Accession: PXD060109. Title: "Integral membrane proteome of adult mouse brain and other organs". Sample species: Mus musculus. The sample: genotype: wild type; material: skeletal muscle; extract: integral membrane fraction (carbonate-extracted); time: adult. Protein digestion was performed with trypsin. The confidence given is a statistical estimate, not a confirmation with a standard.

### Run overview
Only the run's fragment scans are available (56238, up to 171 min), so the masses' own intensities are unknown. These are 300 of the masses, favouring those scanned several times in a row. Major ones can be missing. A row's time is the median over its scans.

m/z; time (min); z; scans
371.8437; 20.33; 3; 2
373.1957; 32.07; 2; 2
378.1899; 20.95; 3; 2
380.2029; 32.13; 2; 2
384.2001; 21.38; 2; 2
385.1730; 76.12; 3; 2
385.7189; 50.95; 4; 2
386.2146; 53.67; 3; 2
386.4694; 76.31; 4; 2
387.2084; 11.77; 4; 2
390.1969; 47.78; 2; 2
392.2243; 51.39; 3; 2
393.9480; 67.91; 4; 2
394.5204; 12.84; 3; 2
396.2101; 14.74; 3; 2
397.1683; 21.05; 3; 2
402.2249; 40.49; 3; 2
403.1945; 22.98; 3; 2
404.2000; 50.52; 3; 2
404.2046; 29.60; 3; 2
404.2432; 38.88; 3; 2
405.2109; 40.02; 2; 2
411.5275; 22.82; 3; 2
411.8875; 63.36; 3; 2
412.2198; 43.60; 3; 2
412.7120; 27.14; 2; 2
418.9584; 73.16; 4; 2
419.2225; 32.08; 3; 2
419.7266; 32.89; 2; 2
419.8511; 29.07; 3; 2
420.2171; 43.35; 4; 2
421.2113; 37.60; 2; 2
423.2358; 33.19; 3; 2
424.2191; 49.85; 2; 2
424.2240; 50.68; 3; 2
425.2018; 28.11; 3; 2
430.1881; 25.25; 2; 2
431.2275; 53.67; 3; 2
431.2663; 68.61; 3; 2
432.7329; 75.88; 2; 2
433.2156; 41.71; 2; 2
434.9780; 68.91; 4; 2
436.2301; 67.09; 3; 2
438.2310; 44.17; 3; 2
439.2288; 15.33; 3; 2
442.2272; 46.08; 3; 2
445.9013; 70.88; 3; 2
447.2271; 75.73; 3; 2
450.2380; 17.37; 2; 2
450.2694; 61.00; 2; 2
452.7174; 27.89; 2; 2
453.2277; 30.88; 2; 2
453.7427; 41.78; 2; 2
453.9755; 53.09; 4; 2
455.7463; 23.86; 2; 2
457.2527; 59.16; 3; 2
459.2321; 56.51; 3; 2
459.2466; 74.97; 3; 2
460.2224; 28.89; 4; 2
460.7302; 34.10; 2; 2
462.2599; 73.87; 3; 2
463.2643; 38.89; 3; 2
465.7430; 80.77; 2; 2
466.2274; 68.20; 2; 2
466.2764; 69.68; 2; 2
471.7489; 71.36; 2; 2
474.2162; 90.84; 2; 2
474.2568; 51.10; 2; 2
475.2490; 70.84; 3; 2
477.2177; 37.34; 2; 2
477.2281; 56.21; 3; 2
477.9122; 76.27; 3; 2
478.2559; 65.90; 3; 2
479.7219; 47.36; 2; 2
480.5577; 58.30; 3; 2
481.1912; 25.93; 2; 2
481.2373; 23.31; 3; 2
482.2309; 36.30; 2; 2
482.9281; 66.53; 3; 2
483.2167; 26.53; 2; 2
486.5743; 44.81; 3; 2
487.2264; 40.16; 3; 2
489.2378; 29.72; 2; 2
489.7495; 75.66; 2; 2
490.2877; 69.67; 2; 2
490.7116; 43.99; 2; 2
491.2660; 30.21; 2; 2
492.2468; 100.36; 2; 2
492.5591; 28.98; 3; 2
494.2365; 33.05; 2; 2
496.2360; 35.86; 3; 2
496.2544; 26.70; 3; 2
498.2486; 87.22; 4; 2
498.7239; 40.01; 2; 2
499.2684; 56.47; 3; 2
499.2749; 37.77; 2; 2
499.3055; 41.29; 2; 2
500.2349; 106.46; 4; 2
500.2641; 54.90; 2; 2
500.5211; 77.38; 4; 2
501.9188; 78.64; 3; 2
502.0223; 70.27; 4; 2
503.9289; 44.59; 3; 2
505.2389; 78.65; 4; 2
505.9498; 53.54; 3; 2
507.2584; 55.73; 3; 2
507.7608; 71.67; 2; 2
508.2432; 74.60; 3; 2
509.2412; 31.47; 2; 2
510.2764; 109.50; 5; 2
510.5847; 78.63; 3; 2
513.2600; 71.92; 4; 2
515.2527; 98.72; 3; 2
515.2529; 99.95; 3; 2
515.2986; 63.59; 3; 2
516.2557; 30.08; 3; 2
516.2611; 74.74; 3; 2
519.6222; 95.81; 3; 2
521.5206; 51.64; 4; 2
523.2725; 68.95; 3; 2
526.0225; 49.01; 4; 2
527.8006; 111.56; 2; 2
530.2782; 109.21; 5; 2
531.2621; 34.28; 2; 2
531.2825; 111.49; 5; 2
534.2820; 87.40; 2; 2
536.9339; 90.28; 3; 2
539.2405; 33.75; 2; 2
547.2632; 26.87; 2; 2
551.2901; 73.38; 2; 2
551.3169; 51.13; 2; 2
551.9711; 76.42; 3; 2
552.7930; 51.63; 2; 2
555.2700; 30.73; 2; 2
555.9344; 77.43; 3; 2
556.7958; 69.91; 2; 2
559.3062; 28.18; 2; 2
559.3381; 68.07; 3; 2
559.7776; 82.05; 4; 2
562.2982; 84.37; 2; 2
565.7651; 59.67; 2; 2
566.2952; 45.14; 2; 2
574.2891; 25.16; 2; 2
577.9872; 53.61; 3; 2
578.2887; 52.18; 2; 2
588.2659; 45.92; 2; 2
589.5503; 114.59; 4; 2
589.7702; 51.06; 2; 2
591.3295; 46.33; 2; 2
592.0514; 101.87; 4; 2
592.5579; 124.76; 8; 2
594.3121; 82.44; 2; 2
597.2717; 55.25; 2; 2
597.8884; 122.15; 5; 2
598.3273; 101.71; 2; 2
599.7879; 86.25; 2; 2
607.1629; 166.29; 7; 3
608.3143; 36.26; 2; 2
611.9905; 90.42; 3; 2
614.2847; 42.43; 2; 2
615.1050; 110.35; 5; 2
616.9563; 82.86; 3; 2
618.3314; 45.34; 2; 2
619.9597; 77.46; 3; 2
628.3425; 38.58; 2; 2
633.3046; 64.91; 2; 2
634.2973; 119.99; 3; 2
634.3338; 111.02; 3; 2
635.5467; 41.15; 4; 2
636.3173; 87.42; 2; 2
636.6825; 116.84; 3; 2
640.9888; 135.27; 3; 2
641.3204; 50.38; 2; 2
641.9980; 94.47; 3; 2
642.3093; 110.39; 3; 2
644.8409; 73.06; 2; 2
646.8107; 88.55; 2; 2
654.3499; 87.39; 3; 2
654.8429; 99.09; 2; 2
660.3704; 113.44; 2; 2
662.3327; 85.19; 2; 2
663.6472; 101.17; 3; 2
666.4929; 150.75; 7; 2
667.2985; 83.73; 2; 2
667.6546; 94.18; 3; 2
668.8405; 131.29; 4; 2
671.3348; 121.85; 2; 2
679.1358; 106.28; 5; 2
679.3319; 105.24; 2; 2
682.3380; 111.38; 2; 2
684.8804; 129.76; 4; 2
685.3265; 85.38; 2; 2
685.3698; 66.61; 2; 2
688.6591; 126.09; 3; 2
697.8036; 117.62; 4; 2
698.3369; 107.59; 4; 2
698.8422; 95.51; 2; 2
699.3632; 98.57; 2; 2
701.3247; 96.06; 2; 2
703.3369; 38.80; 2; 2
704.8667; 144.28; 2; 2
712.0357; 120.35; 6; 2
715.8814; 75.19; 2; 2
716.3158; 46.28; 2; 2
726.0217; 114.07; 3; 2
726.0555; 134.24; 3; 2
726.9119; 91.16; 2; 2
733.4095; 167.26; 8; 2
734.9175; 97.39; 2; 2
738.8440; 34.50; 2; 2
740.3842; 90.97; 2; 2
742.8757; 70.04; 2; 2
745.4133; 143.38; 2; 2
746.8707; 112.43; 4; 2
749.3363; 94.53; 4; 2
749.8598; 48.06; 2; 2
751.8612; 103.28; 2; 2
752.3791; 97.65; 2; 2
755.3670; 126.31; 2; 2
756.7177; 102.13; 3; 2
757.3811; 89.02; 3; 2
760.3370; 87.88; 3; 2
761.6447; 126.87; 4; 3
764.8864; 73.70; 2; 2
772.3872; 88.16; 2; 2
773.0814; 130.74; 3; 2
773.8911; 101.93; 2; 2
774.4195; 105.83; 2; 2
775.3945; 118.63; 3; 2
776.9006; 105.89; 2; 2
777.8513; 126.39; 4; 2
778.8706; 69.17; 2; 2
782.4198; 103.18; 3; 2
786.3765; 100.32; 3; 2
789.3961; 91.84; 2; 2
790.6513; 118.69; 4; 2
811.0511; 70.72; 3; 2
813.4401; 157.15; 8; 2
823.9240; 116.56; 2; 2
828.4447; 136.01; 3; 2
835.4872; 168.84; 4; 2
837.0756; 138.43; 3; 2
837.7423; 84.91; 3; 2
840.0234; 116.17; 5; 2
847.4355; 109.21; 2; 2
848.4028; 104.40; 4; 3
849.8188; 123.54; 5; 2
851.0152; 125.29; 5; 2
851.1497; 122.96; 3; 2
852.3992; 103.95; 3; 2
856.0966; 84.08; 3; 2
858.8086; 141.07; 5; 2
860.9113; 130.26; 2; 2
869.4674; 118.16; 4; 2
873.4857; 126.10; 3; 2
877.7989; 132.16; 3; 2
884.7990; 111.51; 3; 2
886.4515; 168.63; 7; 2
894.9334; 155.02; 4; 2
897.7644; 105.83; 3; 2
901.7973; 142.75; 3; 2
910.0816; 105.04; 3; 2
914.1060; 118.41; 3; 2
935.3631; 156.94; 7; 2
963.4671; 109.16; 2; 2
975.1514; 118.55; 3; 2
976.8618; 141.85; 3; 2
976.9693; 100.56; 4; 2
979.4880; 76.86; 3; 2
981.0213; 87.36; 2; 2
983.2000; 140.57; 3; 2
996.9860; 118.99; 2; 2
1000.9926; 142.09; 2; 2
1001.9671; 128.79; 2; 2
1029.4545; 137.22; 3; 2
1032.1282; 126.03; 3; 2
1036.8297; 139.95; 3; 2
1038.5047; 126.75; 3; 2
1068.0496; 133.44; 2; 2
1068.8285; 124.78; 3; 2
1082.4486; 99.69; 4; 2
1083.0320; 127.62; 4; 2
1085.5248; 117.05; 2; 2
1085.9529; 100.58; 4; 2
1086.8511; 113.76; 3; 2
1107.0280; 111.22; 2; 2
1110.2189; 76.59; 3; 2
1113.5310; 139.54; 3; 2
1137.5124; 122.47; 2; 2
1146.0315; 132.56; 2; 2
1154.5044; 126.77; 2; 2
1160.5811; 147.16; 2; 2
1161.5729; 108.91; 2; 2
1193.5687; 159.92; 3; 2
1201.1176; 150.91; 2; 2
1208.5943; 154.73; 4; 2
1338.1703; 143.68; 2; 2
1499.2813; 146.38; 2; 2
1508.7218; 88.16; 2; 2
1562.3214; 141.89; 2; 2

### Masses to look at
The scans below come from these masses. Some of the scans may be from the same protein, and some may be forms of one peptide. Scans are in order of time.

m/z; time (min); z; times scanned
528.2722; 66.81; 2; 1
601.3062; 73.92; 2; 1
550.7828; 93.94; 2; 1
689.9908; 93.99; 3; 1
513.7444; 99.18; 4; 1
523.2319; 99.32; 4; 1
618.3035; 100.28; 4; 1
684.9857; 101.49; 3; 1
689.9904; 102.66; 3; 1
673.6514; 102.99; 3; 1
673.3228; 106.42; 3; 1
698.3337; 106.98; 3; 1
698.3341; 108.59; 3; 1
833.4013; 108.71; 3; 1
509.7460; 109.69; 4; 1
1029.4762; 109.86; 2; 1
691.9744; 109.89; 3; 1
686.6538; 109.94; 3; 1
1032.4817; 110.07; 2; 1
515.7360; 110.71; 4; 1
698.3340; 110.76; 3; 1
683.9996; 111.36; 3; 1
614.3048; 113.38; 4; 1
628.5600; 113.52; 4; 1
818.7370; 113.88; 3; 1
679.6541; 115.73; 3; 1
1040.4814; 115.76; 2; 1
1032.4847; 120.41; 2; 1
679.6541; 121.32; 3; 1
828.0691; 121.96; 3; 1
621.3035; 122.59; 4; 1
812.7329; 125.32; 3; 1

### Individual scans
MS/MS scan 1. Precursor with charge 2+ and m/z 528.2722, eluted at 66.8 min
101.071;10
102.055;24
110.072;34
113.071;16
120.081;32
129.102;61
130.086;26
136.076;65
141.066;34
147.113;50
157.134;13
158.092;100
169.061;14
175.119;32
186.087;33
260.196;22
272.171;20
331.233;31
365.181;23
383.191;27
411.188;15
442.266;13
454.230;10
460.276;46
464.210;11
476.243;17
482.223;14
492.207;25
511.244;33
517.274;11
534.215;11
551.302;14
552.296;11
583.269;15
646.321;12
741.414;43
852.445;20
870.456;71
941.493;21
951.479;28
Rank 1: NAEN[-17.0265]AIEALK
Chance of being right: 70%
Fragment annotation: 102.055: immonium E, 129.102: y1-H2O+, 130.086: y1-NH3+, 147.113: y1+, 158.092: a2+, 169.061: b2-NH3+, 186.087: b2+, 260.196: y2+, 331.233: y3+, 411.188: int(EN[-17.0265]AI), 442.266: y4-H2O+, 460.276: y4+, 741.414: y7+, 852.445: y8-H2O+, 870.456: y8+, 941.493: y9+

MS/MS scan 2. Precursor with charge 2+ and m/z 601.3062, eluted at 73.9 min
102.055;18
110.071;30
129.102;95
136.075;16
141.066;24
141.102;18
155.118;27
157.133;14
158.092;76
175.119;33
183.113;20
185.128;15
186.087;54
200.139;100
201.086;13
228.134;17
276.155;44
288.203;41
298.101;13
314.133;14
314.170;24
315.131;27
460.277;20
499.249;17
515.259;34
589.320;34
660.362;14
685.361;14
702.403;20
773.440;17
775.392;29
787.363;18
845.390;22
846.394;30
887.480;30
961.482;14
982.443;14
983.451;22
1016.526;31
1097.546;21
Rank 1: NAENAIEALKE
Chance of being right: 99%
Fragment annotation: 102.055: immonium E, 158.092: a2+, 186.087: b2+, 276.155: y2+, 298.101: b3-NH3+, 314.170: int(AIE), 315.131: b3+, 460.277: y4+, 589.320: y5+, 702.403: y6+, 773.440: y7+, 887.480: y8+, 1016.526: y9+

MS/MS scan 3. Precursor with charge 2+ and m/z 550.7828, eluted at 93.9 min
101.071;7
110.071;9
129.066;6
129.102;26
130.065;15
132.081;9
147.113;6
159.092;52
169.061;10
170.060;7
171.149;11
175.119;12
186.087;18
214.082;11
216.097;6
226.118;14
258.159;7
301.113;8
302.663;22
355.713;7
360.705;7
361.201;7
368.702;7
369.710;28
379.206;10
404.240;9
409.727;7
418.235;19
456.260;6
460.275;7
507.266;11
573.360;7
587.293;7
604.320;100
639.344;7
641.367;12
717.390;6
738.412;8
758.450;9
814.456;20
Rank 1: [+27.9949]-NAENAIEALK
Chance of being right: 25%
Fragment annotation: 129.102: y1-H2O+, 147.113: y1+, 186.087: a2+, 214.082: b2+, 460.275: y4+, 573.360: y5+

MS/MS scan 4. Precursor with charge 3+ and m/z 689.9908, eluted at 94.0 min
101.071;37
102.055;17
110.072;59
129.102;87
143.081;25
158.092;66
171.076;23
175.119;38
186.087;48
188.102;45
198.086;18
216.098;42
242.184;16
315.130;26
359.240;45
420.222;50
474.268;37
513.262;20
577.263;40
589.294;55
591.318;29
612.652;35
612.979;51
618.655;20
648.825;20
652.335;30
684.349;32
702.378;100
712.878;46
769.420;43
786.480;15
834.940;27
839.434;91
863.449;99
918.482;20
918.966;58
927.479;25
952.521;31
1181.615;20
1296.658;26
Rank 1: no confident match

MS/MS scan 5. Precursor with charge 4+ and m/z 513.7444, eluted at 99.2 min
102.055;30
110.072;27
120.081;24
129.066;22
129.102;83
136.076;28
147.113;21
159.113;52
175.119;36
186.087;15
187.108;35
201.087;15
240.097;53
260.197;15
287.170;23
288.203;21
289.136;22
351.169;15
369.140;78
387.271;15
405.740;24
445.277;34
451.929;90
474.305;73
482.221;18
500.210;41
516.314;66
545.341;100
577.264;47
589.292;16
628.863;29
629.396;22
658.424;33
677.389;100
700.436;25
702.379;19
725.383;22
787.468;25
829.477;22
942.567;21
Rank 1: NAENAIEALKEYEPEM[+15.9949]GK
Chance of being right: 90%
Fragment annotation: 102.055: immonium E, 129.102: y1-H2O+, 136.076: immonium Y, 147.113: y1+, 186.087: b2+, 187.108: y2-NH3+, 287.170: y3-CH4SO+, 289.136: y5++, 351.169: y3+, 500.210: b5+, 577.264: y5+

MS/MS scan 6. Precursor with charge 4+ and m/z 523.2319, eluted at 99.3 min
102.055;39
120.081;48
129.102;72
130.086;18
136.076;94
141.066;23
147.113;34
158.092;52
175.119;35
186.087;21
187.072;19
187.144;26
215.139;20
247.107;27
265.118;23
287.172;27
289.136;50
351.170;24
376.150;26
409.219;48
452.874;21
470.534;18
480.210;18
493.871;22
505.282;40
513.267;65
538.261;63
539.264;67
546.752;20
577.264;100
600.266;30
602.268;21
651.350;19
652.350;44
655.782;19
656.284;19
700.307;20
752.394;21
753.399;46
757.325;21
Rank 1: NAENAIEALKEYEPEM[+15.9949]GK plus a calcium ion in place of two protons (+37.947 Da), site not determined
Chance of being right: 40%
Fragment annotation: 102.055: immonium E, 129.102: y1-H2O+, 130.086: y1-NH3+, 136.076: immonium Y, 147.113: y1+, 158.092: a2+, 186.087: b2+, 287.172: y3-CH4SO+, 289.136: y5++, 351.170: y3+, 480.210: y4+, 513.267: y5-CH4SO+, 546.752: b10++, 577.264: y5+, 602.268: b11-H2O++, 757.325: b13++

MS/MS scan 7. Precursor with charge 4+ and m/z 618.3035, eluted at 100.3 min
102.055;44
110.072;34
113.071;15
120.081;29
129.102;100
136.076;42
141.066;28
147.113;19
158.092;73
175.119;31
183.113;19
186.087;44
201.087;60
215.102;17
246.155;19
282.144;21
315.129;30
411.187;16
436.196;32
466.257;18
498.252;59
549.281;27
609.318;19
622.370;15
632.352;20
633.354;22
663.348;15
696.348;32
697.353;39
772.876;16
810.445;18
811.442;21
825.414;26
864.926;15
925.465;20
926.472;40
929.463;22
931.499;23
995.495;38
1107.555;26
Against scan 5, this peptide measures about 418.24 Da heavier. Shared peaks include scan 5's b2+. Shifted by that mass, divided by the ion's charge: that scan's y5+ to 995.495 (y8+ here), y5++ to 498.252 (y8++ here).
Rank 1: NAENAIEALKEYEPEM[+15.9949]GKVYR
Chance of being right: 90%
Fragment annotation: 102.055: immonium E, 136.076: immonium Y, 158.092: a2+, 175.119: y1+, 186.087: b2+, 315.129: b3+, 466.257: y8-CH4SO++, 498.252: y8++, 622.370: y5+, 772.876: y12++, 864.926: y14++, 926.472: b9+, 929.463: y15++, 931.499: y8-CH4SO+, 995.495: y8+

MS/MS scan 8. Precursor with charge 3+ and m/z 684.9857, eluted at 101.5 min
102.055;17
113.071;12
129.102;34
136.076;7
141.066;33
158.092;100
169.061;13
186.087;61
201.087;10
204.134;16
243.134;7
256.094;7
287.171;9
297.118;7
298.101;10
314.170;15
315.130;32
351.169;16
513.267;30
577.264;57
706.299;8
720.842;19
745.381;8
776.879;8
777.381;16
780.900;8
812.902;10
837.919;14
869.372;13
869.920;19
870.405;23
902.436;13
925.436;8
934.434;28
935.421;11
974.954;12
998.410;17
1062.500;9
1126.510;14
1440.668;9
Rank 1: NAEN[+0.9840]AIEALKEYEPEM[+15.9949]GK
Chance of being right: 40%
Fragment annotation: 102.055: immonium E, 129.102: y1-H2O+, 136.076: immonium Y, 158.092: a2+, 169.061: b2-NH3+, 186.087: b2+, 201.087: int(AE), 204.134: y2+, 243.134: int(IE), 287.171: y3-CH4SO+, 297.118: b3-H2O+, 298.101: b3-NH3+, 314.170: int(AIE), 315.130: b3+, 351.169: y3+, 513.267: y5-CH4SO+, 577.264: y5+, 706.299: y6+, 776.879: y13++, 837.919: y15-CH4SO++, 869.372: y7+, 869.920: y15++, 902.436: y16-CH4SO++, 925.436: y16-H2O++, 934.434: y16++, 998.410: y8+, 1126.510: y9+

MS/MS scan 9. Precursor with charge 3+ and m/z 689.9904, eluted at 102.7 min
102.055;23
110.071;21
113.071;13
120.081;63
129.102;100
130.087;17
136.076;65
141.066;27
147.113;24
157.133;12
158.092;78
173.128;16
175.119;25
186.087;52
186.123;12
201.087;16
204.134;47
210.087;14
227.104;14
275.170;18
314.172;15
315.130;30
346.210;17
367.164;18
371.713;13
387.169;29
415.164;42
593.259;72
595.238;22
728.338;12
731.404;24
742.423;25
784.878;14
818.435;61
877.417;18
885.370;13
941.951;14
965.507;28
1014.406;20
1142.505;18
Against scan 5, the neutral mass is about 16.00 Da heavier. The peaks in common include that scan's b2+ and y1+. Shifted by that mass: that scan's y3+ to 367.164, y5+ to 593.259.
Rank 1: NAENAIEALKEYEPEM[+31.9898]GK
Chance of being right: 90%
Fragment annotation: 102.055: immonium E, 129.102: y1-H2O+, 130.087: y1-NH3+, 136.076: immonium Y, 147.113: y1+, 158.092: a2+, 186.087: b2+, 186.123: y2-H2O+, 201.087: int(AE), 204.134: y2+, 227.104: int(EP), 314.172: int(AIE), 315.130: b3+, 367.164: y3+, 593.259: y5+, 728.338: y12++, 784.878: y13++, 877.417: y15++, 885.370: y7+, 1014.406: y8+, 1142.505: y9+

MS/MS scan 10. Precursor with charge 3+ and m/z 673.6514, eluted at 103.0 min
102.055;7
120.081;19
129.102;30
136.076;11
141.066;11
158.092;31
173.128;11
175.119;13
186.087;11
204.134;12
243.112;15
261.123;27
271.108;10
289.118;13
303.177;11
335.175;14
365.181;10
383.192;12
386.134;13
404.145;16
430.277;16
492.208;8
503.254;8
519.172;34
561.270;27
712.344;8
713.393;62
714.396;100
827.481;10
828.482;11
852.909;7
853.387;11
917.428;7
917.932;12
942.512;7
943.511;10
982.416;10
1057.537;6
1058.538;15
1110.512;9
Relative to scan 9, this peptide measures about 49.02 Da lighter. The peaks in common include scan 9's b2+ and y2+. Moved by the same mass, divided by the ion's charge: that scan's y15++ to 852.909.
Rank 1: NAEN[-17.0265]AIEALKEYEPEMGK
Chance of being right: 70%
Fragment annotation: 102.055: immonium E, 129.102: y1-H2O+, 136.076: immonium Y, 158.092: a2+, 186.087: b2+, 204.134: y2+, 335.175: y3+, 561.270: y5+, 712.344: y12++, 852.909: y15++, 917.428: y16++, 917.932: y16++ M+1, 982.416: y8+, 1110.512: y9+

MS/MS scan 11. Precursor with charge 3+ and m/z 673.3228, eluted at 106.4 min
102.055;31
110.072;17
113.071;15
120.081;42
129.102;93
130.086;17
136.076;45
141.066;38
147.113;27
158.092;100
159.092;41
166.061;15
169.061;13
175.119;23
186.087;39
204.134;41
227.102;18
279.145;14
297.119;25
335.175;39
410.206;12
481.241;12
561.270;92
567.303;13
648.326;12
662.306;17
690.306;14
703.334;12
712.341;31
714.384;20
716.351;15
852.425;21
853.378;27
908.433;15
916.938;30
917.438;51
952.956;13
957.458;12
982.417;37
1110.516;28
Relative to scan 9, the neutral mass is about 50.00 Da lighter. The peaks in common include scan 9's b2+, y1+ and y2+. Moved by the same mass, divided by the ion's charge: scan 9's y12++ to 703.334, y15++ to 852.425.
Rank 1: NAENAIE[-18.0106]ALKEYEPEMGK
Chance of being right: 55%
Other possibilities: NAE[-18.0106]NAIEALKEYEPEMGK 30%
The site of the modification is ambiguous.
Fragment annotation, taking the likeliest candidate: 102.055: immonium E, 129.102: y1-H2O+, 130.086: y1-NH3+, 136.076: immonium Y, 147.113: y1+, 158.092: a2+, 169.061: b2-NH3+, 186.087: b2+, 204.134: y2+, 227.102: int(EP), 297.119: b3-H2O+, 335.175: y3+, 410.206: int(NAIE[-18.0106]), 561.270: y5+, 690.306: y6+, 703.334: y12++, 852.425: y15++, 853.378: y7+, 916.938: y16++, 917.438: y16++ M+1, 982.417: y8+, 1110.516: y9+

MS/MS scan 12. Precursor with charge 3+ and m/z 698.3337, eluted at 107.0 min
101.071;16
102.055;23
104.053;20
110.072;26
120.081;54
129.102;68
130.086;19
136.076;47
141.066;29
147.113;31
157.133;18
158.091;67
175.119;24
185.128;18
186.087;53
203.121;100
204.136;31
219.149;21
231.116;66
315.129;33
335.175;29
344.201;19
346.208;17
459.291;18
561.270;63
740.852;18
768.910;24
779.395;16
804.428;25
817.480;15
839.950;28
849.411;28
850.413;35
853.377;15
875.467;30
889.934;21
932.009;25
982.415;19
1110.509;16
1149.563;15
Relative to scan 9, the neutral mass is about 25.03 Da heavier. Shared peaks include scan 9's b2+, b3+, y1+ and y2+. Moved by the same mass, divided by the ion's charge: that scan's y12++ to 740.852, y15++ to 889.934.
Rank 1: NAENAIE[+57.0215]ALKEYEPEMGK
Chance of being right: 55%
Other possibilities: NAENAIEALK[+57.0215]EYEPEMGK 15%
The site of the modification is ambiguous.
Fragment annotation, taking the likeliest candidate: 102.055: immonium E, 104.053: immonium M, 129.102: y1-H2O+, 130.086: y1-NH3+, 136.076: immonium Y, 147.113: y1+, 158.091: a2+, 186.087: b2+, 204.136: y2+, 315.129: b3+, 335.175: y3+, 561.270: y5+, 740.852: y12++, 853.377: y7+, 889.934: y15++, 982.415: y8+, 1110.509: y9+

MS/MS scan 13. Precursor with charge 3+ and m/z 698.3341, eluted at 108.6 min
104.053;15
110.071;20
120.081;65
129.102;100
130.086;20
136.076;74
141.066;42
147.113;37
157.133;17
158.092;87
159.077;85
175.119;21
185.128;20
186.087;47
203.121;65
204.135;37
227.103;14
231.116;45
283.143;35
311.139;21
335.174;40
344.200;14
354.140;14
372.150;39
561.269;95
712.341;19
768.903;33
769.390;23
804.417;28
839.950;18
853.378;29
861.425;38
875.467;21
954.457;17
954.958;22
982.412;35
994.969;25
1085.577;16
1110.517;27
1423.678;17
Relative to scan 9, this peptide measures about 25.03 Da heavier. Recurring here: that scan's b2+, y1+ and y2+.
Rank 1: NAE[+57.0215]NAIEALKEYEPEMGK
Chance of being right: 90%
Fragment annotation: 104.053: immonium M, 129.102: y1-H2O+, 130.086: y1-NH3+, 136.076: immonium Y, 147.113: y1+, 157.133: int(AI-CO), 158.092: a2+, 185.128: int(AI), 186.087: b2+, 204.135: y2+, 227.103: int(EP), 335.174: y3+, 354.140: b3-H2O+, 372.150: b3+, 561.269: y5+, 712.341: y12++, 853.378: y7+, 861.425: y15++, 954.457: y16++, 954.958: y16++ M+1, 982.412: y8+, 1110.517: y9+, 1423.678: y12+

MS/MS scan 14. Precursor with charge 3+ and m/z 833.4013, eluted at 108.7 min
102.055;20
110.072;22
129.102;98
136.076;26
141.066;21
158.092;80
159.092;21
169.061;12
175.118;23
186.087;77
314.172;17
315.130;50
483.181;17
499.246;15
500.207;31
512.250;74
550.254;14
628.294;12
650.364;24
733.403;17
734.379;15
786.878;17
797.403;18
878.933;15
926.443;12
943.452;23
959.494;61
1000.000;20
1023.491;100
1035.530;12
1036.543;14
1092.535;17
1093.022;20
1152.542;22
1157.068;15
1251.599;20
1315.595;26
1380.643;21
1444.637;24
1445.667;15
Compared with scan 7, this peptide measures about 28.00 Da heavier. The peaks in common include that scan's b2+, b3+ and y1+. Moved by the same mass, divided by the ion's charge: that scan's y5+ to 650.364, y8+ to 1023.491, y8++ to 512.250, y14++ to 878.933, y15++ to 943.452.
Rank 1: NAENAIEALKEYEPEM[+15.9949]GK[+27.9949]VYR
Chance of being right: 80%
Fragment annotation: 102.055: immonium E, 136.076: immonium Y, 158.092: a2+, 169.061: b2-NH3+, 175.118: y1+, 186.087: b2+, 314.172: int(AIE), 315.130: b3+, 483.181: b5-NH3+, 500.207: b5+, 512.250: y8++, 550.254: int(KEYE), 650.364: y5+, 733.403: y6-CH4SO+, 786.878: b14++, 797.403: y6+, 878.933: y14++, 926.443: b9+, 943.452: y15++, 959.494: y8-CH4SO+, 1000.000: y16++, 1023.491: y8+, 1035.530: y17++, 1036.543: b10-H2O+, 1092.535: y18++, 1152.542: y9+, 1157.068: y19++, 1251.599: y10-CH4SO+, 1315.595: y10+, 1380.643: y11-CH4SO+, 1444.637: y11+

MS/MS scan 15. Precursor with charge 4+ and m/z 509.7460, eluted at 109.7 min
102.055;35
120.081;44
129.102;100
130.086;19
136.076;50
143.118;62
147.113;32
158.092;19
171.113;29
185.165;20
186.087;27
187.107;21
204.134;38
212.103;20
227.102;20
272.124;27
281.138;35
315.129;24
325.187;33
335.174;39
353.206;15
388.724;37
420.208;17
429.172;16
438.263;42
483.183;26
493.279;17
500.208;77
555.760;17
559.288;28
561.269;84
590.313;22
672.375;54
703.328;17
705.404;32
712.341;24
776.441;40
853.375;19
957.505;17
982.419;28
Relative to scan 13, the neutral mass is about 57.03 Da lighter. Shared peaks include scan 13's b2+, y1+, y2+, y3+, y5+, y7+, y8+ and y12++. Moved by the same mass: that scan's b3+ to 315.129.
Rank 1: NAENAIEALKEYEPEMGK
Chance of being right: 99%
Fragment annotation: 102.055: immonium E, 129.102: y1-H2O+, 130.086: y1-NH3+, 136.076: immonium Y, 147.113: y1+, 158.092: a2+, 186.087: b2+, 187.107: y2-NH3+, 204.134: y2+, 227.102: int(EP), 281.138: y5++, 315.129: b3+, 335.174: y3+, 429.172: b4+, 483.183: b5-NH3+, 500.208: b5+, 555.760: y9++, 561.269: y5+, 712.341: y12++, 853.375: y7+, 982.419: y8+

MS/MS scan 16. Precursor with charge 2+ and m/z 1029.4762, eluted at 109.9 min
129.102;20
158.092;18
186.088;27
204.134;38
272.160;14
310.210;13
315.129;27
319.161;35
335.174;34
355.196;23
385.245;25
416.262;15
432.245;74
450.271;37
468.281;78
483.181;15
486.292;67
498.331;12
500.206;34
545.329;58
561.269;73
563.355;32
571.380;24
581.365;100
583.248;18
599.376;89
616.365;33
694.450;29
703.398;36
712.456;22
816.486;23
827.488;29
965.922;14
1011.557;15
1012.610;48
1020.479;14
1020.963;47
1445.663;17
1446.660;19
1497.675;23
Rank 1: NAENAIEALKEYEPEMGK with a sodium ion in place of a proton (+21.982 Da); the site is not settled
Chance of being right: 40%
Fragment annotation: 129.102: y1-H2O+, 158.092: a2+, 186.088: b2+, 204.134: y2+, 315.129: b3+, 335.174: y3+, 483.181: b5-NH3+, 500.206: b5+, 561.269: y5+, 1020.479: precursor-H2O++, 1020.963: precursor-NH3++, 1445.663: y12+, 1446.660: y12+ M+1, 1497.675: b13+

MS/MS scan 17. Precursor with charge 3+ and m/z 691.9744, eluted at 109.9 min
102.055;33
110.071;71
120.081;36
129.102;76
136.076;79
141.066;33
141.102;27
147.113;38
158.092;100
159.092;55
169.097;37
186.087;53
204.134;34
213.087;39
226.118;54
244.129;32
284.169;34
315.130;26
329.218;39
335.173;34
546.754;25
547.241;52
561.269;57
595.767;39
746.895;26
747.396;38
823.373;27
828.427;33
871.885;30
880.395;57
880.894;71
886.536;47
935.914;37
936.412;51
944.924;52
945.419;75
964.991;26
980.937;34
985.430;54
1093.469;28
Rank 1: NAENAIEALKEYEPEMGK and a calcium ion in place of two protons (+37.947 Da), position not fixed by the fragments
Chance of being right: 40%
Fragment annotation: 102.055: immonium E, 129.102: y1-H2O+, 136.076: immonium Y, 147.113: y1+, 158.092: a2+, 186.087: b2+, 204.134: y2+, 315.130: b3+, 335.173: y3+, 546.754: b10++, 547.241: y9-NH3++, 561.269: y5+, 823.373: y14++, 871.885: y15-NH3++, 880.395: y15++, 880.894: y15++ M+1, 936.412: y16-NH3++, 944.924: y16++, 945.419: y16++ M+1

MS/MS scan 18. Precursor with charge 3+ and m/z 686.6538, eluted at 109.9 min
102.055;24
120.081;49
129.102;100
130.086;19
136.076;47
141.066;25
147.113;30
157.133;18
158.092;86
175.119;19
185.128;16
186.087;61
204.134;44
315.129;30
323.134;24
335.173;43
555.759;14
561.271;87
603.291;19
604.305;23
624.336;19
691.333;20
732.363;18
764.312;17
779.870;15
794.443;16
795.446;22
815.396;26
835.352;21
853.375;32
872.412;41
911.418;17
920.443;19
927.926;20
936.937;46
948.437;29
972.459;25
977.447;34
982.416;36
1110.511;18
Relative to scan 15, the neutral mass is about 21.98 Da heavier. The peaks in common include scan 15's b3+, y1+, y2+, y3+, y5+, y7+, y8+ and y9++.
Rank 1: NAENAIEALKEYEPEMGK plus a sodium ion in place of a proton (+21.982 Da), site not determined
Chance of being right: 90%
Fragment annotation: 102.055: immonium E, 129.102: y1-H2O+, 130.086: y1-NH3+, 136.076: immonium Y, 147.113: y1+, 157.133: int(AI-CO), 158.092: a2+, 185.128: int(AI), 186.087: b2+, 204.134: y2+, 315.129: b3+, 335.173: y3+, 555.759: y9++, 561.271: y5+, 603.291: b11++, 764.312: b7+, 779.870: y13++, 815.396: y14++, 835.352: b8+, 853.375: y7+, 872.412: y15++, 920.443: a9+, 936.937: y16++, 948.437: b9+, 972.459: y17++, 982.416: y8+, 1110.511: y9+

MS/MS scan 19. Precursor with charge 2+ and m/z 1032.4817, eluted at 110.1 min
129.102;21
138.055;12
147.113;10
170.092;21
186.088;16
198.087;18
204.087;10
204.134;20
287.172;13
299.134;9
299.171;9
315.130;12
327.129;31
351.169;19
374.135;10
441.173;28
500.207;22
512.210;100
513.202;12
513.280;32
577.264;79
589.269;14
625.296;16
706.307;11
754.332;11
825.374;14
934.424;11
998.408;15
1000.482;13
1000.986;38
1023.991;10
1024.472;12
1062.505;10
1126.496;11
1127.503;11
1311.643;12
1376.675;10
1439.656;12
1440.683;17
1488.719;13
Rank 1: no confident match

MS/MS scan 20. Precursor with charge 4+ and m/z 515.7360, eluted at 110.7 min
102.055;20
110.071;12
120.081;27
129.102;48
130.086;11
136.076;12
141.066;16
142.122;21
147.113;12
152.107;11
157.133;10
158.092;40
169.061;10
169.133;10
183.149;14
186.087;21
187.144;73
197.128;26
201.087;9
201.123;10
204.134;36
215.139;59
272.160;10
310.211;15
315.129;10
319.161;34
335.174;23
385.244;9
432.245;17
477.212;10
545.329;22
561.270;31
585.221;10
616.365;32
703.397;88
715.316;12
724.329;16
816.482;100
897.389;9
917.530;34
Rank 1: NAENAIEALKEYEPEMGK and an aluminium ion in place of three protons (+23.958 Da), position not fixed by the fragments
Chance of being right: 40%
Fragment annotation: 102.055: immonium E, 129.102: y1-H2O+, 130.086: y1-NH3+, 136.076: immonium Y, 147.113: y1+, 158.092: a2+, 169.061: b2-NH3+, 186.087: b2+, 204.134: y2+, 315.129: b3+, 335.174: y3+, 561.270: y5+, 715.316: y12-H2O++

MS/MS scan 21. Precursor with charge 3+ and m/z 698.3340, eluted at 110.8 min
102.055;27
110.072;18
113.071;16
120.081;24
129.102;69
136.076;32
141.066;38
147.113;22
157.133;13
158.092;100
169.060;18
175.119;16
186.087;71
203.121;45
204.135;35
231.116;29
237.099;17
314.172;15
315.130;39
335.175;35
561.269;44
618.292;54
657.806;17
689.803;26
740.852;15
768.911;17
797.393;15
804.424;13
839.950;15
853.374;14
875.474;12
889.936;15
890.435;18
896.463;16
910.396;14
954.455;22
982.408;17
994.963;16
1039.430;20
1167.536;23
Rank 1: NAENAIEALK[+57.0215]EYEPEMGK
Chance of being right: 40%
Other possibilities: NAENAIEALKEYEPE[+57.0215]MGK 10%; NAENAIEALKEYE[+57.0215]PEMGK 10%; NAENAIEALKE[+57.0215]YEPEMGK 10%
The site of the modification is ambiguous.
Fragment annotation, taking the likeliest candidate: 102.055: immonium E, 129.102: y1-H2O+, 136.076: immonium Y, 147.113: y1+, 158.092: a2+, 169.060: b2-NH3+, 186.087: b2+, 204.135: y2+, 314.172: int(AIE), 315.130: b3+, 335.175: y3+, 561.269: y5+, 740.852: y12++, 797.393: y13++, 853.374: y7+, 889.936: y15++, 890.435: y15++ M+1, 954.455: y16++, 1167.536: y9+

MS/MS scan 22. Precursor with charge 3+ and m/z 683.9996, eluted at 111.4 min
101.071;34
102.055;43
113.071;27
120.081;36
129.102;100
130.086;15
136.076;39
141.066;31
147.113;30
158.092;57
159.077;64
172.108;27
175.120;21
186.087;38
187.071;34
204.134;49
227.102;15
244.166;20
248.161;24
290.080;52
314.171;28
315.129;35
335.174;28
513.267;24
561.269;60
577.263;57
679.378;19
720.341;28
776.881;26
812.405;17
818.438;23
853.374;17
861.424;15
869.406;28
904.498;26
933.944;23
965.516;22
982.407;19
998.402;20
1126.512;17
Rank 1: NAENAIEALK[+14.0157]EYEPEMGK
Chance of being right: 20%
Other possibilities: NAE[+14.0157]NAIEALKEYEPEMGK 10%; NAENAIE[+14.0157]ALKEYEPEMGK 5%
The site of the modification is ambiguous.
Fragment annotation, taking the likeliest candidate: 102.055: immonium E, 129.102: y1-H2O+, 130.086: y1-NH3+, 136.076: immonium Y, 147.113: y1+, 158.092: a2+, 186.087: b2+, 204.134: y2+, 314.171: int(AIE), 315.129: b3+, 335.174: y3+, 561.269: y5+, 853.374: y7+

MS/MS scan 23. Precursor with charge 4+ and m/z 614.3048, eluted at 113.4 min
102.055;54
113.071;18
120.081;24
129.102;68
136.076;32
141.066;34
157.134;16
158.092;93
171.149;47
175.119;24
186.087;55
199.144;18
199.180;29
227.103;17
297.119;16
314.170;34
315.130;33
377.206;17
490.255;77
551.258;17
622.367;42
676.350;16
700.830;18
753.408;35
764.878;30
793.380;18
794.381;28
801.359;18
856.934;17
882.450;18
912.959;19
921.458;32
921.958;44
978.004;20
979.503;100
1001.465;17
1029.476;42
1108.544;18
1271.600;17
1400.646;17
Against scan 7, the neutral mass is about 15.99 Da lighter. Recurring here: scan 7's b2+, b3+, y1+ and y5+. Shifted by that mass, divided by the ion's charge: that scan's y8+ to 979.503, y8++ to 490.255, y12++ to 764.878, y14++ to 856.934, y15++ to 921.458.
Rank 1: NAENAIEALKEYEPEMGKVYR
Chance of being right: 99%
Fragment annotation: 102.055: immonium E, 136.076: immonium Y, 158.092: a2+, 175.119: y1+, 186.087: b2+, 227.103: int(EP), 297.119: b3-H2O+, 314.170: int(AIE), 315.130: b3+, 377.206: y6++, 490.255: y8++, 622.367: y5+, 700.830: y11++, 753.408: y6+, 764.878: y12++, 856.934: y14++, 882.450: y7+, 921.458: y15++, 921.958: y15++ M+1, 978.004: y16++, 979.503: y8+, 1108.544: y9+, 1271.600: y10+, 1400.646: y11+

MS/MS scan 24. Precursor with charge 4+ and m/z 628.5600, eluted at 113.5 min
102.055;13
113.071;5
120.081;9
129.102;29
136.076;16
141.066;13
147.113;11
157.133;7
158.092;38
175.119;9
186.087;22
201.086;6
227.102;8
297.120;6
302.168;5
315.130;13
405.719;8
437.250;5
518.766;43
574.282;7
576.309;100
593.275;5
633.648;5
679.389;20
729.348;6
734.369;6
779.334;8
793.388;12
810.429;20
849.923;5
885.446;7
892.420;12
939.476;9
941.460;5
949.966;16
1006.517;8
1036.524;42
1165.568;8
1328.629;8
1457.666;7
Compared with scan 23, the neutral mass is about 57.02 Da heavier. The peaks in common include scan 23's b2+, b3+ and y1+. Moved by the same mass, divided by the ion's charge: scan 23's y5+ to 679.389, y6+ to 810.429, y6++ to 405.719, y7+ to 939.476, y8+ to 1036.524.
Rank 1: NAENAIEALKEYEPEMGK[+57.0215]VYR
Chance of being right: 75%
Fragment annotation: 102.055: immonium E, 136.076: immonium Y, 158.092: a2+, 175.119: y1+, 186.087: b2+, 201.086: int(AE), 227.102: int(EP), 297.120: b3-H2O+, 315.130: b3+, 405.719: y6++, 437.250: y3+, 518.766: y8++, 574.282: y9-H2O++, 633.648: y15+++, 679.389: y5+, 729.348: y11++, 793.388: y12++, 810.429: y6+, 849.923: y13++, 885.446: y14++, 939.476: y7+, 941.460: y15-NH3++, 949.966: y15++, 1006.517: y16++, 1036.524: y8+, 1165.568: y9+, 1328.629: y10+, 1457.666: y11+

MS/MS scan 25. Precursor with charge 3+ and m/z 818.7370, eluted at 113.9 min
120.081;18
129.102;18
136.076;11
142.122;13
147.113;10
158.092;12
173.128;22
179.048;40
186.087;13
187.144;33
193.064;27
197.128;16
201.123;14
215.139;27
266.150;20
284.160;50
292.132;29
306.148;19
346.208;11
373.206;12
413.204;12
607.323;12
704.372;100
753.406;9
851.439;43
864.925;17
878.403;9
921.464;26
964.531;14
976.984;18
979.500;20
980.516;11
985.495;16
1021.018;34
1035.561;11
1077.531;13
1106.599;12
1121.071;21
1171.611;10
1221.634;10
Same neutral mass as scan 23, at another charge. The peaks in common include that scan's b2+, y6+, y8+ and y15++.
Rank 1: NAENAIEALKEYEPEMGKVYR
Chance of being right: 60%
Fragment annotation: 136.076: immonium Y, 158.092: a2+, 186.087: b2+, 753.406: y6+, 921.464: y15++, 979.500: y8+

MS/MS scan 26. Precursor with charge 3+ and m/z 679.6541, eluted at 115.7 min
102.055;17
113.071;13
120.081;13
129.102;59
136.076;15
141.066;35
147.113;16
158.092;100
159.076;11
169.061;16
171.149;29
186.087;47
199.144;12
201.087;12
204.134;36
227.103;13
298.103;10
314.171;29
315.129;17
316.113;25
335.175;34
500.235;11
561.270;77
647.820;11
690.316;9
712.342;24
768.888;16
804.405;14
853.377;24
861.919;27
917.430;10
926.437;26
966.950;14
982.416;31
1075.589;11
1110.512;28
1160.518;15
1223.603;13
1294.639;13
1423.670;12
Compared with scan 15, the neutral mass is about 0.99 Da heavier. The peaks in common include that scan's b3+, y1+, y2+, y3+, y5+, y7+, y8+ and y12++.
Rank 1: NAEN[+0.9840]AIEALKEYEPEMGK
Chance of being right: 99%
Fragment annotation: 102.055: immonium E, 129.102: y1-H2O+, 136.076: immonium Y, 147.113: y1+, 158.092: a2+, 169.061: b2-NH3+, 186.087: b2+, 201.087: int(AE), 204.134: y2+, 227.103: int(EP), 298.103: b3-NH3+, 314.171: int(AIE), 315.129: b3+, 316.113: int(AEN[+0.9840]), 335.175: y3+, 561.270: y5+, 647.820: y11++, 690.316: y6+, 712.342: y12++, 768.888: y13++, 804.405: y14++, 853.377: y7+, 861.919: y15++, 926.437: y16++, 982.416: y8+, 1110.512: y9+, 1223.603: y10+, 1294.639: y11+, 1423.670: y12+

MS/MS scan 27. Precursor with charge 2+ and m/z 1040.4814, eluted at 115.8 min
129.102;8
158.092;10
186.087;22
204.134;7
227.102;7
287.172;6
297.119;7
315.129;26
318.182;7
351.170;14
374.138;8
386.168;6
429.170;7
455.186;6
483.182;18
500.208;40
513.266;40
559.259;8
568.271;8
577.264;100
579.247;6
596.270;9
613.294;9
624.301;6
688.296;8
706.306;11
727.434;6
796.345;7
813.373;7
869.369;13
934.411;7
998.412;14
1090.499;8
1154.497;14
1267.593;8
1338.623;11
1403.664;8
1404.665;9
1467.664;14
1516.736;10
Compared with scan 5, the neutral mass is about 28.00 Da heavier. The peaks in common include scan 5's b2+, b5+, y3+ and y5+.
Rank 1: NAENAIEALK[+27.9949]EYEPEM[+15.9949]GK
Chance of being right: 90%
Fragment annotation: 129.102: y1-H2O+, 158.092: a2+, 186.087: b2+, 204.134: y2+, 227.102: int(EP), 287.172: y3-CH4SO+, 297.119: b3-H2O+, 315.129: b3+, 351.170: y3+, 374.138: int(PEM[+15.9949]), 386.168: int(AENA), 429.170: b4+, 483.182: b5-NH3+, 500.208: b5+, 513.266: y5-CH4SO+, 559.259: y5-H2O+, 577.264: y5+, 596.270: b6-NH3+, 613.294: b6+, 688.296: y6-H2O+, 706.306: y6+, 796.345: b8-NH3+, 813.373: b8+, 869.369: y7+, 934.411: y8-CH4SO+, 998.412: y8+, 1090.499: y9-CH4SO+, 1154.497: y9+, 1267.593: y10+, 1338.623: y11+, 1403.664: y12-CH4SO+, 1404.665: y12-CH4SO+ M+1, 1467.664: y12+

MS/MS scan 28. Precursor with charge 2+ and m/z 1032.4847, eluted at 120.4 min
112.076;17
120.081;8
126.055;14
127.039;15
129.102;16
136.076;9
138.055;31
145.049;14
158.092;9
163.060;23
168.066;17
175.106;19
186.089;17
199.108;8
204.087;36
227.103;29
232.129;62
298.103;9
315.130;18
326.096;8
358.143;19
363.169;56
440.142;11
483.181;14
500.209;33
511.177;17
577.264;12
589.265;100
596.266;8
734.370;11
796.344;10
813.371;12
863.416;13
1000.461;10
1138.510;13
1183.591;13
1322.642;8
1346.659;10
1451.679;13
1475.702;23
Rank 1: unknown

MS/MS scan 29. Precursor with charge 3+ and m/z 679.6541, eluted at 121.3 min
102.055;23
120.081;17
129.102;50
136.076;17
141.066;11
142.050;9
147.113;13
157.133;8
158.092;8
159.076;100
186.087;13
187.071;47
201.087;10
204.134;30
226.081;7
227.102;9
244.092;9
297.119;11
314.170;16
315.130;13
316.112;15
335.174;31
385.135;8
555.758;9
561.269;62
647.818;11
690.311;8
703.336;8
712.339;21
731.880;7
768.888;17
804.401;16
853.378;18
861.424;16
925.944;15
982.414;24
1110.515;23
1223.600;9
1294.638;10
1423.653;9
Same precursor as scan 26, but 6 min later. A modification may sit on another residue here, which would move the fragments between the two sites. Shared peaks include scan 26's y8+, y9+, y10+, y11+, y11++, y12++, y13++ and y14++.
Rank 1: N[+0.9840]AENAIEALKEYEPEMGK
Chance of being right: 95%
Fragment annotation: 102.055: immonium E, 129.102: y1-H2O+, 136.076: immonium Y, 147.113: y1+, 158.092: int(NA-CO), 159.076: a2+, 186.087: int(NA), 187.071: b2+, 201.087: int(AE), 204.134: y2+, 226.081: int(EN-H2O), 227.102: int(EP), 244.092: int(EN), 297.119: int(AEN-H2O), 314.170: int(AIE), 315.130: int(AEN), 316.112: b3+, 335.174: y3+, 555.758: y9++, 561.269: y5+, 647.818: y11++, 690.311: y6+, 703.336: y12-H2O++, 712.339: y12++, 768.888: y13++, 804.401: y14++, 853.378: y7+, 861.424: y15++, 925.944: y16++, 982.414: y8+, 1110.515: y9+, 1223.600: y10+, 1294.638: y11+

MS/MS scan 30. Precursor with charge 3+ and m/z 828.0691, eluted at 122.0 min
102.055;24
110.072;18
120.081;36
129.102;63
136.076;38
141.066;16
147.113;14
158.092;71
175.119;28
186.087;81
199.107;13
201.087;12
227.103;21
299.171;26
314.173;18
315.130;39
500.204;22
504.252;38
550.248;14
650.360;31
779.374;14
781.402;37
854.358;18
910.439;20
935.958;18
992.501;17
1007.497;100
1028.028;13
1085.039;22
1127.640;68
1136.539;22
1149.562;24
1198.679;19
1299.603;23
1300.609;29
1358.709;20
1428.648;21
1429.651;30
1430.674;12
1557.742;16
Relative to scan 23, the neutral mass is about 28.00 Da heavier. Shared peaks include that scan's b2+, b3+ and y1+. Shifted by that mass, divided by the ion's charge: that scan's y5+ to 650.360, y6+ to 781.402, y7+ to 910.439, y8+ to 1007.497, y8++ to 504.252.
Rank 1: NAENAIEALKEYEPEMGK[+27.9949]VYR
Chance of being right: 85%
Fragment annotation: 102.055: immonium E, 136.076: immonium Y, 158.092: a2+, 175.119: y1+, 186.087: b2+, 199.107: int(EP-CO), 201.087: int(AE), 227.103: int(EP), 299.171: int(NAI), 314.173: int(AIE), 315.130: b3+, 504.252: y8++, 550.248: int(KEYE), 650.360: y5+, 781.402: y6+, 910.439: y7+, 1007.497: y8+, 1136.539: y9+, 1299.603: y10+, 1300.609: y10+ M+1, 1428.648: y11+, 1429.651: y11+ M+1

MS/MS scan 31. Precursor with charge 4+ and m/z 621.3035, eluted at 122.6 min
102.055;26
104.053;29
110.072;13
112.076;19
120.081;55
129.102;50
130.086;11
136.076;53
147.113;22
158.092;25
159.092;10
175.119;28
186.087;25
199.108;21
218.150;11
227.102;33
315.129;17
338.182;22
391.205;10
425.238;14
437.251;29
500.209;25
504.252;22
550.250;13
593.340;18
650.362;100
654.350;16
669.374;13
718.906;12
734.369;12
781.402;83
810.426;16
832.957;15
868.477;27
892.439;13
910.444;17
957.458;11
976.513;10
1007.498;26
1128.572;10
The same neutral mass as scan 30, in a different charge state. The peaks in common include scan 30's b2+, b3+, y1+, y5+, y6+, y7+, y8+ and y8++.
Rank 1: NAENAIEALKEYEPEMGK[+27.9949]VYR
Chance of being right: 90%
Fragment annotation: 102.055: immonium E, 104.053: immonium M, 136.076: immonium Y, 158.092: a2+, 175.119: y1+, 186.087: b2+, 199.108: int(EP-CO), 227.102: int(EP), 315.129: b3+, 338.182: y2+, 391.205: y6++, 437.251: y3+, 500.209: b5+, 504.252: y8++, 550.250: int(KEYE), 593.340: y4+, 650.362: y5+, 781.402: y6+, 892.439: y7-H2O+, 910.444: y7+, 1007.498: y8+

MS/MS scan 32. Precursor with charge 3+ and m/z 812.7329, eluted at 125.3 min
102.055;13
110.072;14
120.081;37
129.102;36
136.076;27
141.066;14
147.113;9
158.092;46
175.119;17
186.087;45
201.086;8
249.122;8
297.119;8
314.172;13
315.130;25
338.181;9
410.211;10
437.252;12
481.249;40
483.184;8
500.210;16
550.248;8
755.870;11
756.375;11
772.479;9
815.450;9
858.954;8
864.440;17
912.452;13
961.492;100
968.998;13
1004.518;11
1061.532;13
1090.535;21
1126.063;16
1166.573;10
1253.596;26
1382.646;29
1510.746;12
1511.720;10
Relative to scan 23, this peptide measures about 18.01 Da lighter. Recurring here: scan 23's b2+, b3+ and y1+. Shifted by that mass, divided by the ion's charge: that scan's y7+ to 864.440, y8+ to 961.492, y8++ to 481.249, y9+ to 1090.535, y10+ to 1253.596.
Rank 1: NAENAIEALKEYEPE[-18.0106]MGKVYR
Chance of being right: 85%
Fragment annotation: 102.055: immonium E, 136.076: immonium Y, 158.092: a2+, 175.119: y1+, 186.087: b2+, 201.086: int(AE), 297.119: b3-H2O+, 314.172: int(AIE), 315.130: b3+, 338.181: y2+, 437.252: y3+, 481.249: y8++, 483.184: b5-NH3+, 500.210: b5+, 550.248: int(KEYE), 755.870: y12++, 756.375: y12++ M+1, 864.440: y7+, 912.452: y15++, 961.492: y8+, 968.998: y16++, 1004.518: y17++, 1061.532: y18++, 1090.535: y9+, 1126.063: y19++, 1166.573: b11-NH3+, 1253.596: y10+, 1382.646: y11+, 1510.746: y12+

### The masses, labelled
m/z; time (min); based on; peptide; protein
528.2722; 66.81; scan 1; NAEN[-17.0265]AIEALK (uncertain); Atp2a1 (or a close relative), if the peptide is right
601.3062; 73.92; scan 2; NAENAIEALKE; Atp2a1 (or a close relative)
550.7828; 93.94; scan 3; [+27.9949]-NAENAIEALK (only a guess); Atp2a1 (or a close relative), if the peptide is right
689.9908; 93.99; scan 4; unlabelled; -
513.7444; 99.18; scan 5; NAENAIEALKEYEPEM[+15.9949]GK; Atp2a1 (or a close relative)
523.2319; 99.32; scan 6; NAENAIEALKEYEPEM[+15.9949]GK + a calcium ion in place of two protons (+37.947 Da) (site open) (only a guess); Atp2a1 (or a close relative), if the peptide is right
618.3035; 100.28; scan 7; NAENAIEALKEYEPEM[+15.9949]GKVYR; Atp2a1 (or a close relative)
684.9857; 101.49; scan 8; NAEN[+0.9840]AIEALKEYEPEM[+15.9949]GK (only a guess); Atp2a1 (or a close relative), if the peptide is right
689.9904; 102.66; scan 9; NAENAIEALKEYEPEM[+31.9898]GK; Atp2a1 (or a close relative)
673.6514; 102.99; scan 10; NAEN[-17.0265]AIEALKEYEPEMGK (uncertain); Atp2a1 (or a close relative), if the peptide is right
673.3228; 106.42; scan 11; NAENAIE[-18.0106]ALKEYEPEMGK (site uncertain); Atp2a1 (or a close relative)
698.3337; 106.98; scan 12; NAENAIE[+57.0215]ALKEYEPEMGK (uncertain); Atp2a1 (or a close relative), if the peptide is right
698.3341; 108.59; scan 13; NAE[+57.0215]NAIEALKEYEPEMGK; Atp2a1 (or a close relative)
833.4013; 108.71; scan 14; NAENAIEALKEYEPEM[+15.9949]GK[+27.9949]VYR (uncertain); Atp2a1 (or a close relative), if the peptide is right
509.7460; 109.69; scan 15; NAENAIEALKEYEPEMGK; Atp2a1 (or a close relative)
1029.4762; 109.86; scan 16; NAENAIEALKEYEPEMGK with a sodium ion in place of a proton (+21.982 Da); the site is not settled (only a guess); Atp2a1 (or a close relative), if the peptide is right
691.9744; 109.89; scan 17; NAENAIEALKEYEPEMGK with a calcium ion in place of two protons (+37.947 Da); the site is not settled (only a guess); Atp2a1 (or a close relative), if the peptide is right
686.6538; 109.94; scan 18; NAENAIEALKEYEPEMGK plus a sodium ion in place of a proton (+21.982 Da), site not determined; Atp2a1 (or a close relative)
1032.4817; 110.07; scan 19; unlabelled; -
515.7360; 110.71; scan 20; NAENAIEALKEYEPEMGK with an aluminium ion in place of three protons (+23.958 Da); the site is not settled (only a guess); Atp2a1 (or a close relative), if the peptide is right
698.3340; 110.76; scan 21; NAENAIEALK[+57.0215]EYEPEMGK (only a guess); Atp2a1 (or a close relative), if the peptide is right
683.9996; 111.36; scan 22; NAENAIEALK[+14.0157]EYEPEMGK (only a guess); Atp2a1 (or a close relative), if the peptide is right
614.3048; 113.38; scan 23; NAENAIEALKEYEPEMGKVYR; Atp2a1 (or a close relative)
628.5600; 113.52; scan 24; NAENAIEALKEYEPEMGK[+57.0215]VYR (uncertain); Atp2a1 (or a close relative), if the peptide is right
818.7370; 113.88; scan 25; NAENAIEALKEYEPEMGKVYR (uncertain); Atp2a1 (or a close relative), if the peptide is right
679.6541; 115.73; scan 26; NAEN[+0.9840]AIEALKEYEPEMGK; Atp2a1 (or a close relative)
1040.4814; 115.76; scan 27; NAENAIEALK[+27.9949]EYEPEM[+15.9949]GK; Atp2a1 (or a close relative)
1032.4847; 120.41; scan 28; unlabelled; -
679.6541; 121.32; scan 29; N[+0.9840]AENAIEALKEYEPEMGK; Atp2a1 (or a close relative)
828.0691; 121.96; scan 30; NAENAIEALKEYEPEMGK[+27.9949]VYR; Atp2a1 (or a close relative)
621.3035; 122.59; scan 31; NAENAIEALKEYEPEMGK[+27.9949]VYR; Atp2a1 (or a close relative)
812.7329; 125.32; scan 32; NAENAIEALKEYEPE[-18.0106]MGKVYR; Atp2a1 (or a close relative)

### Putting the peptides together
- Scans 2, 5, 7, 9, 11, 13, 15, 18, 23, 26, 27, 29, 30, 31 and 32: 3 peptides of Sarcoplasmic/endoplasmic reticulum calcium ATPase 1 (Atp2a1, Q8R429). These scans cover residues 111-131 of its 994 residues. Each could also come from a close relative. Scans 1, 3, 6, 8, 10, 12, 14, 16, 17, 20, 21, 22, 24 and 25 may belong here too.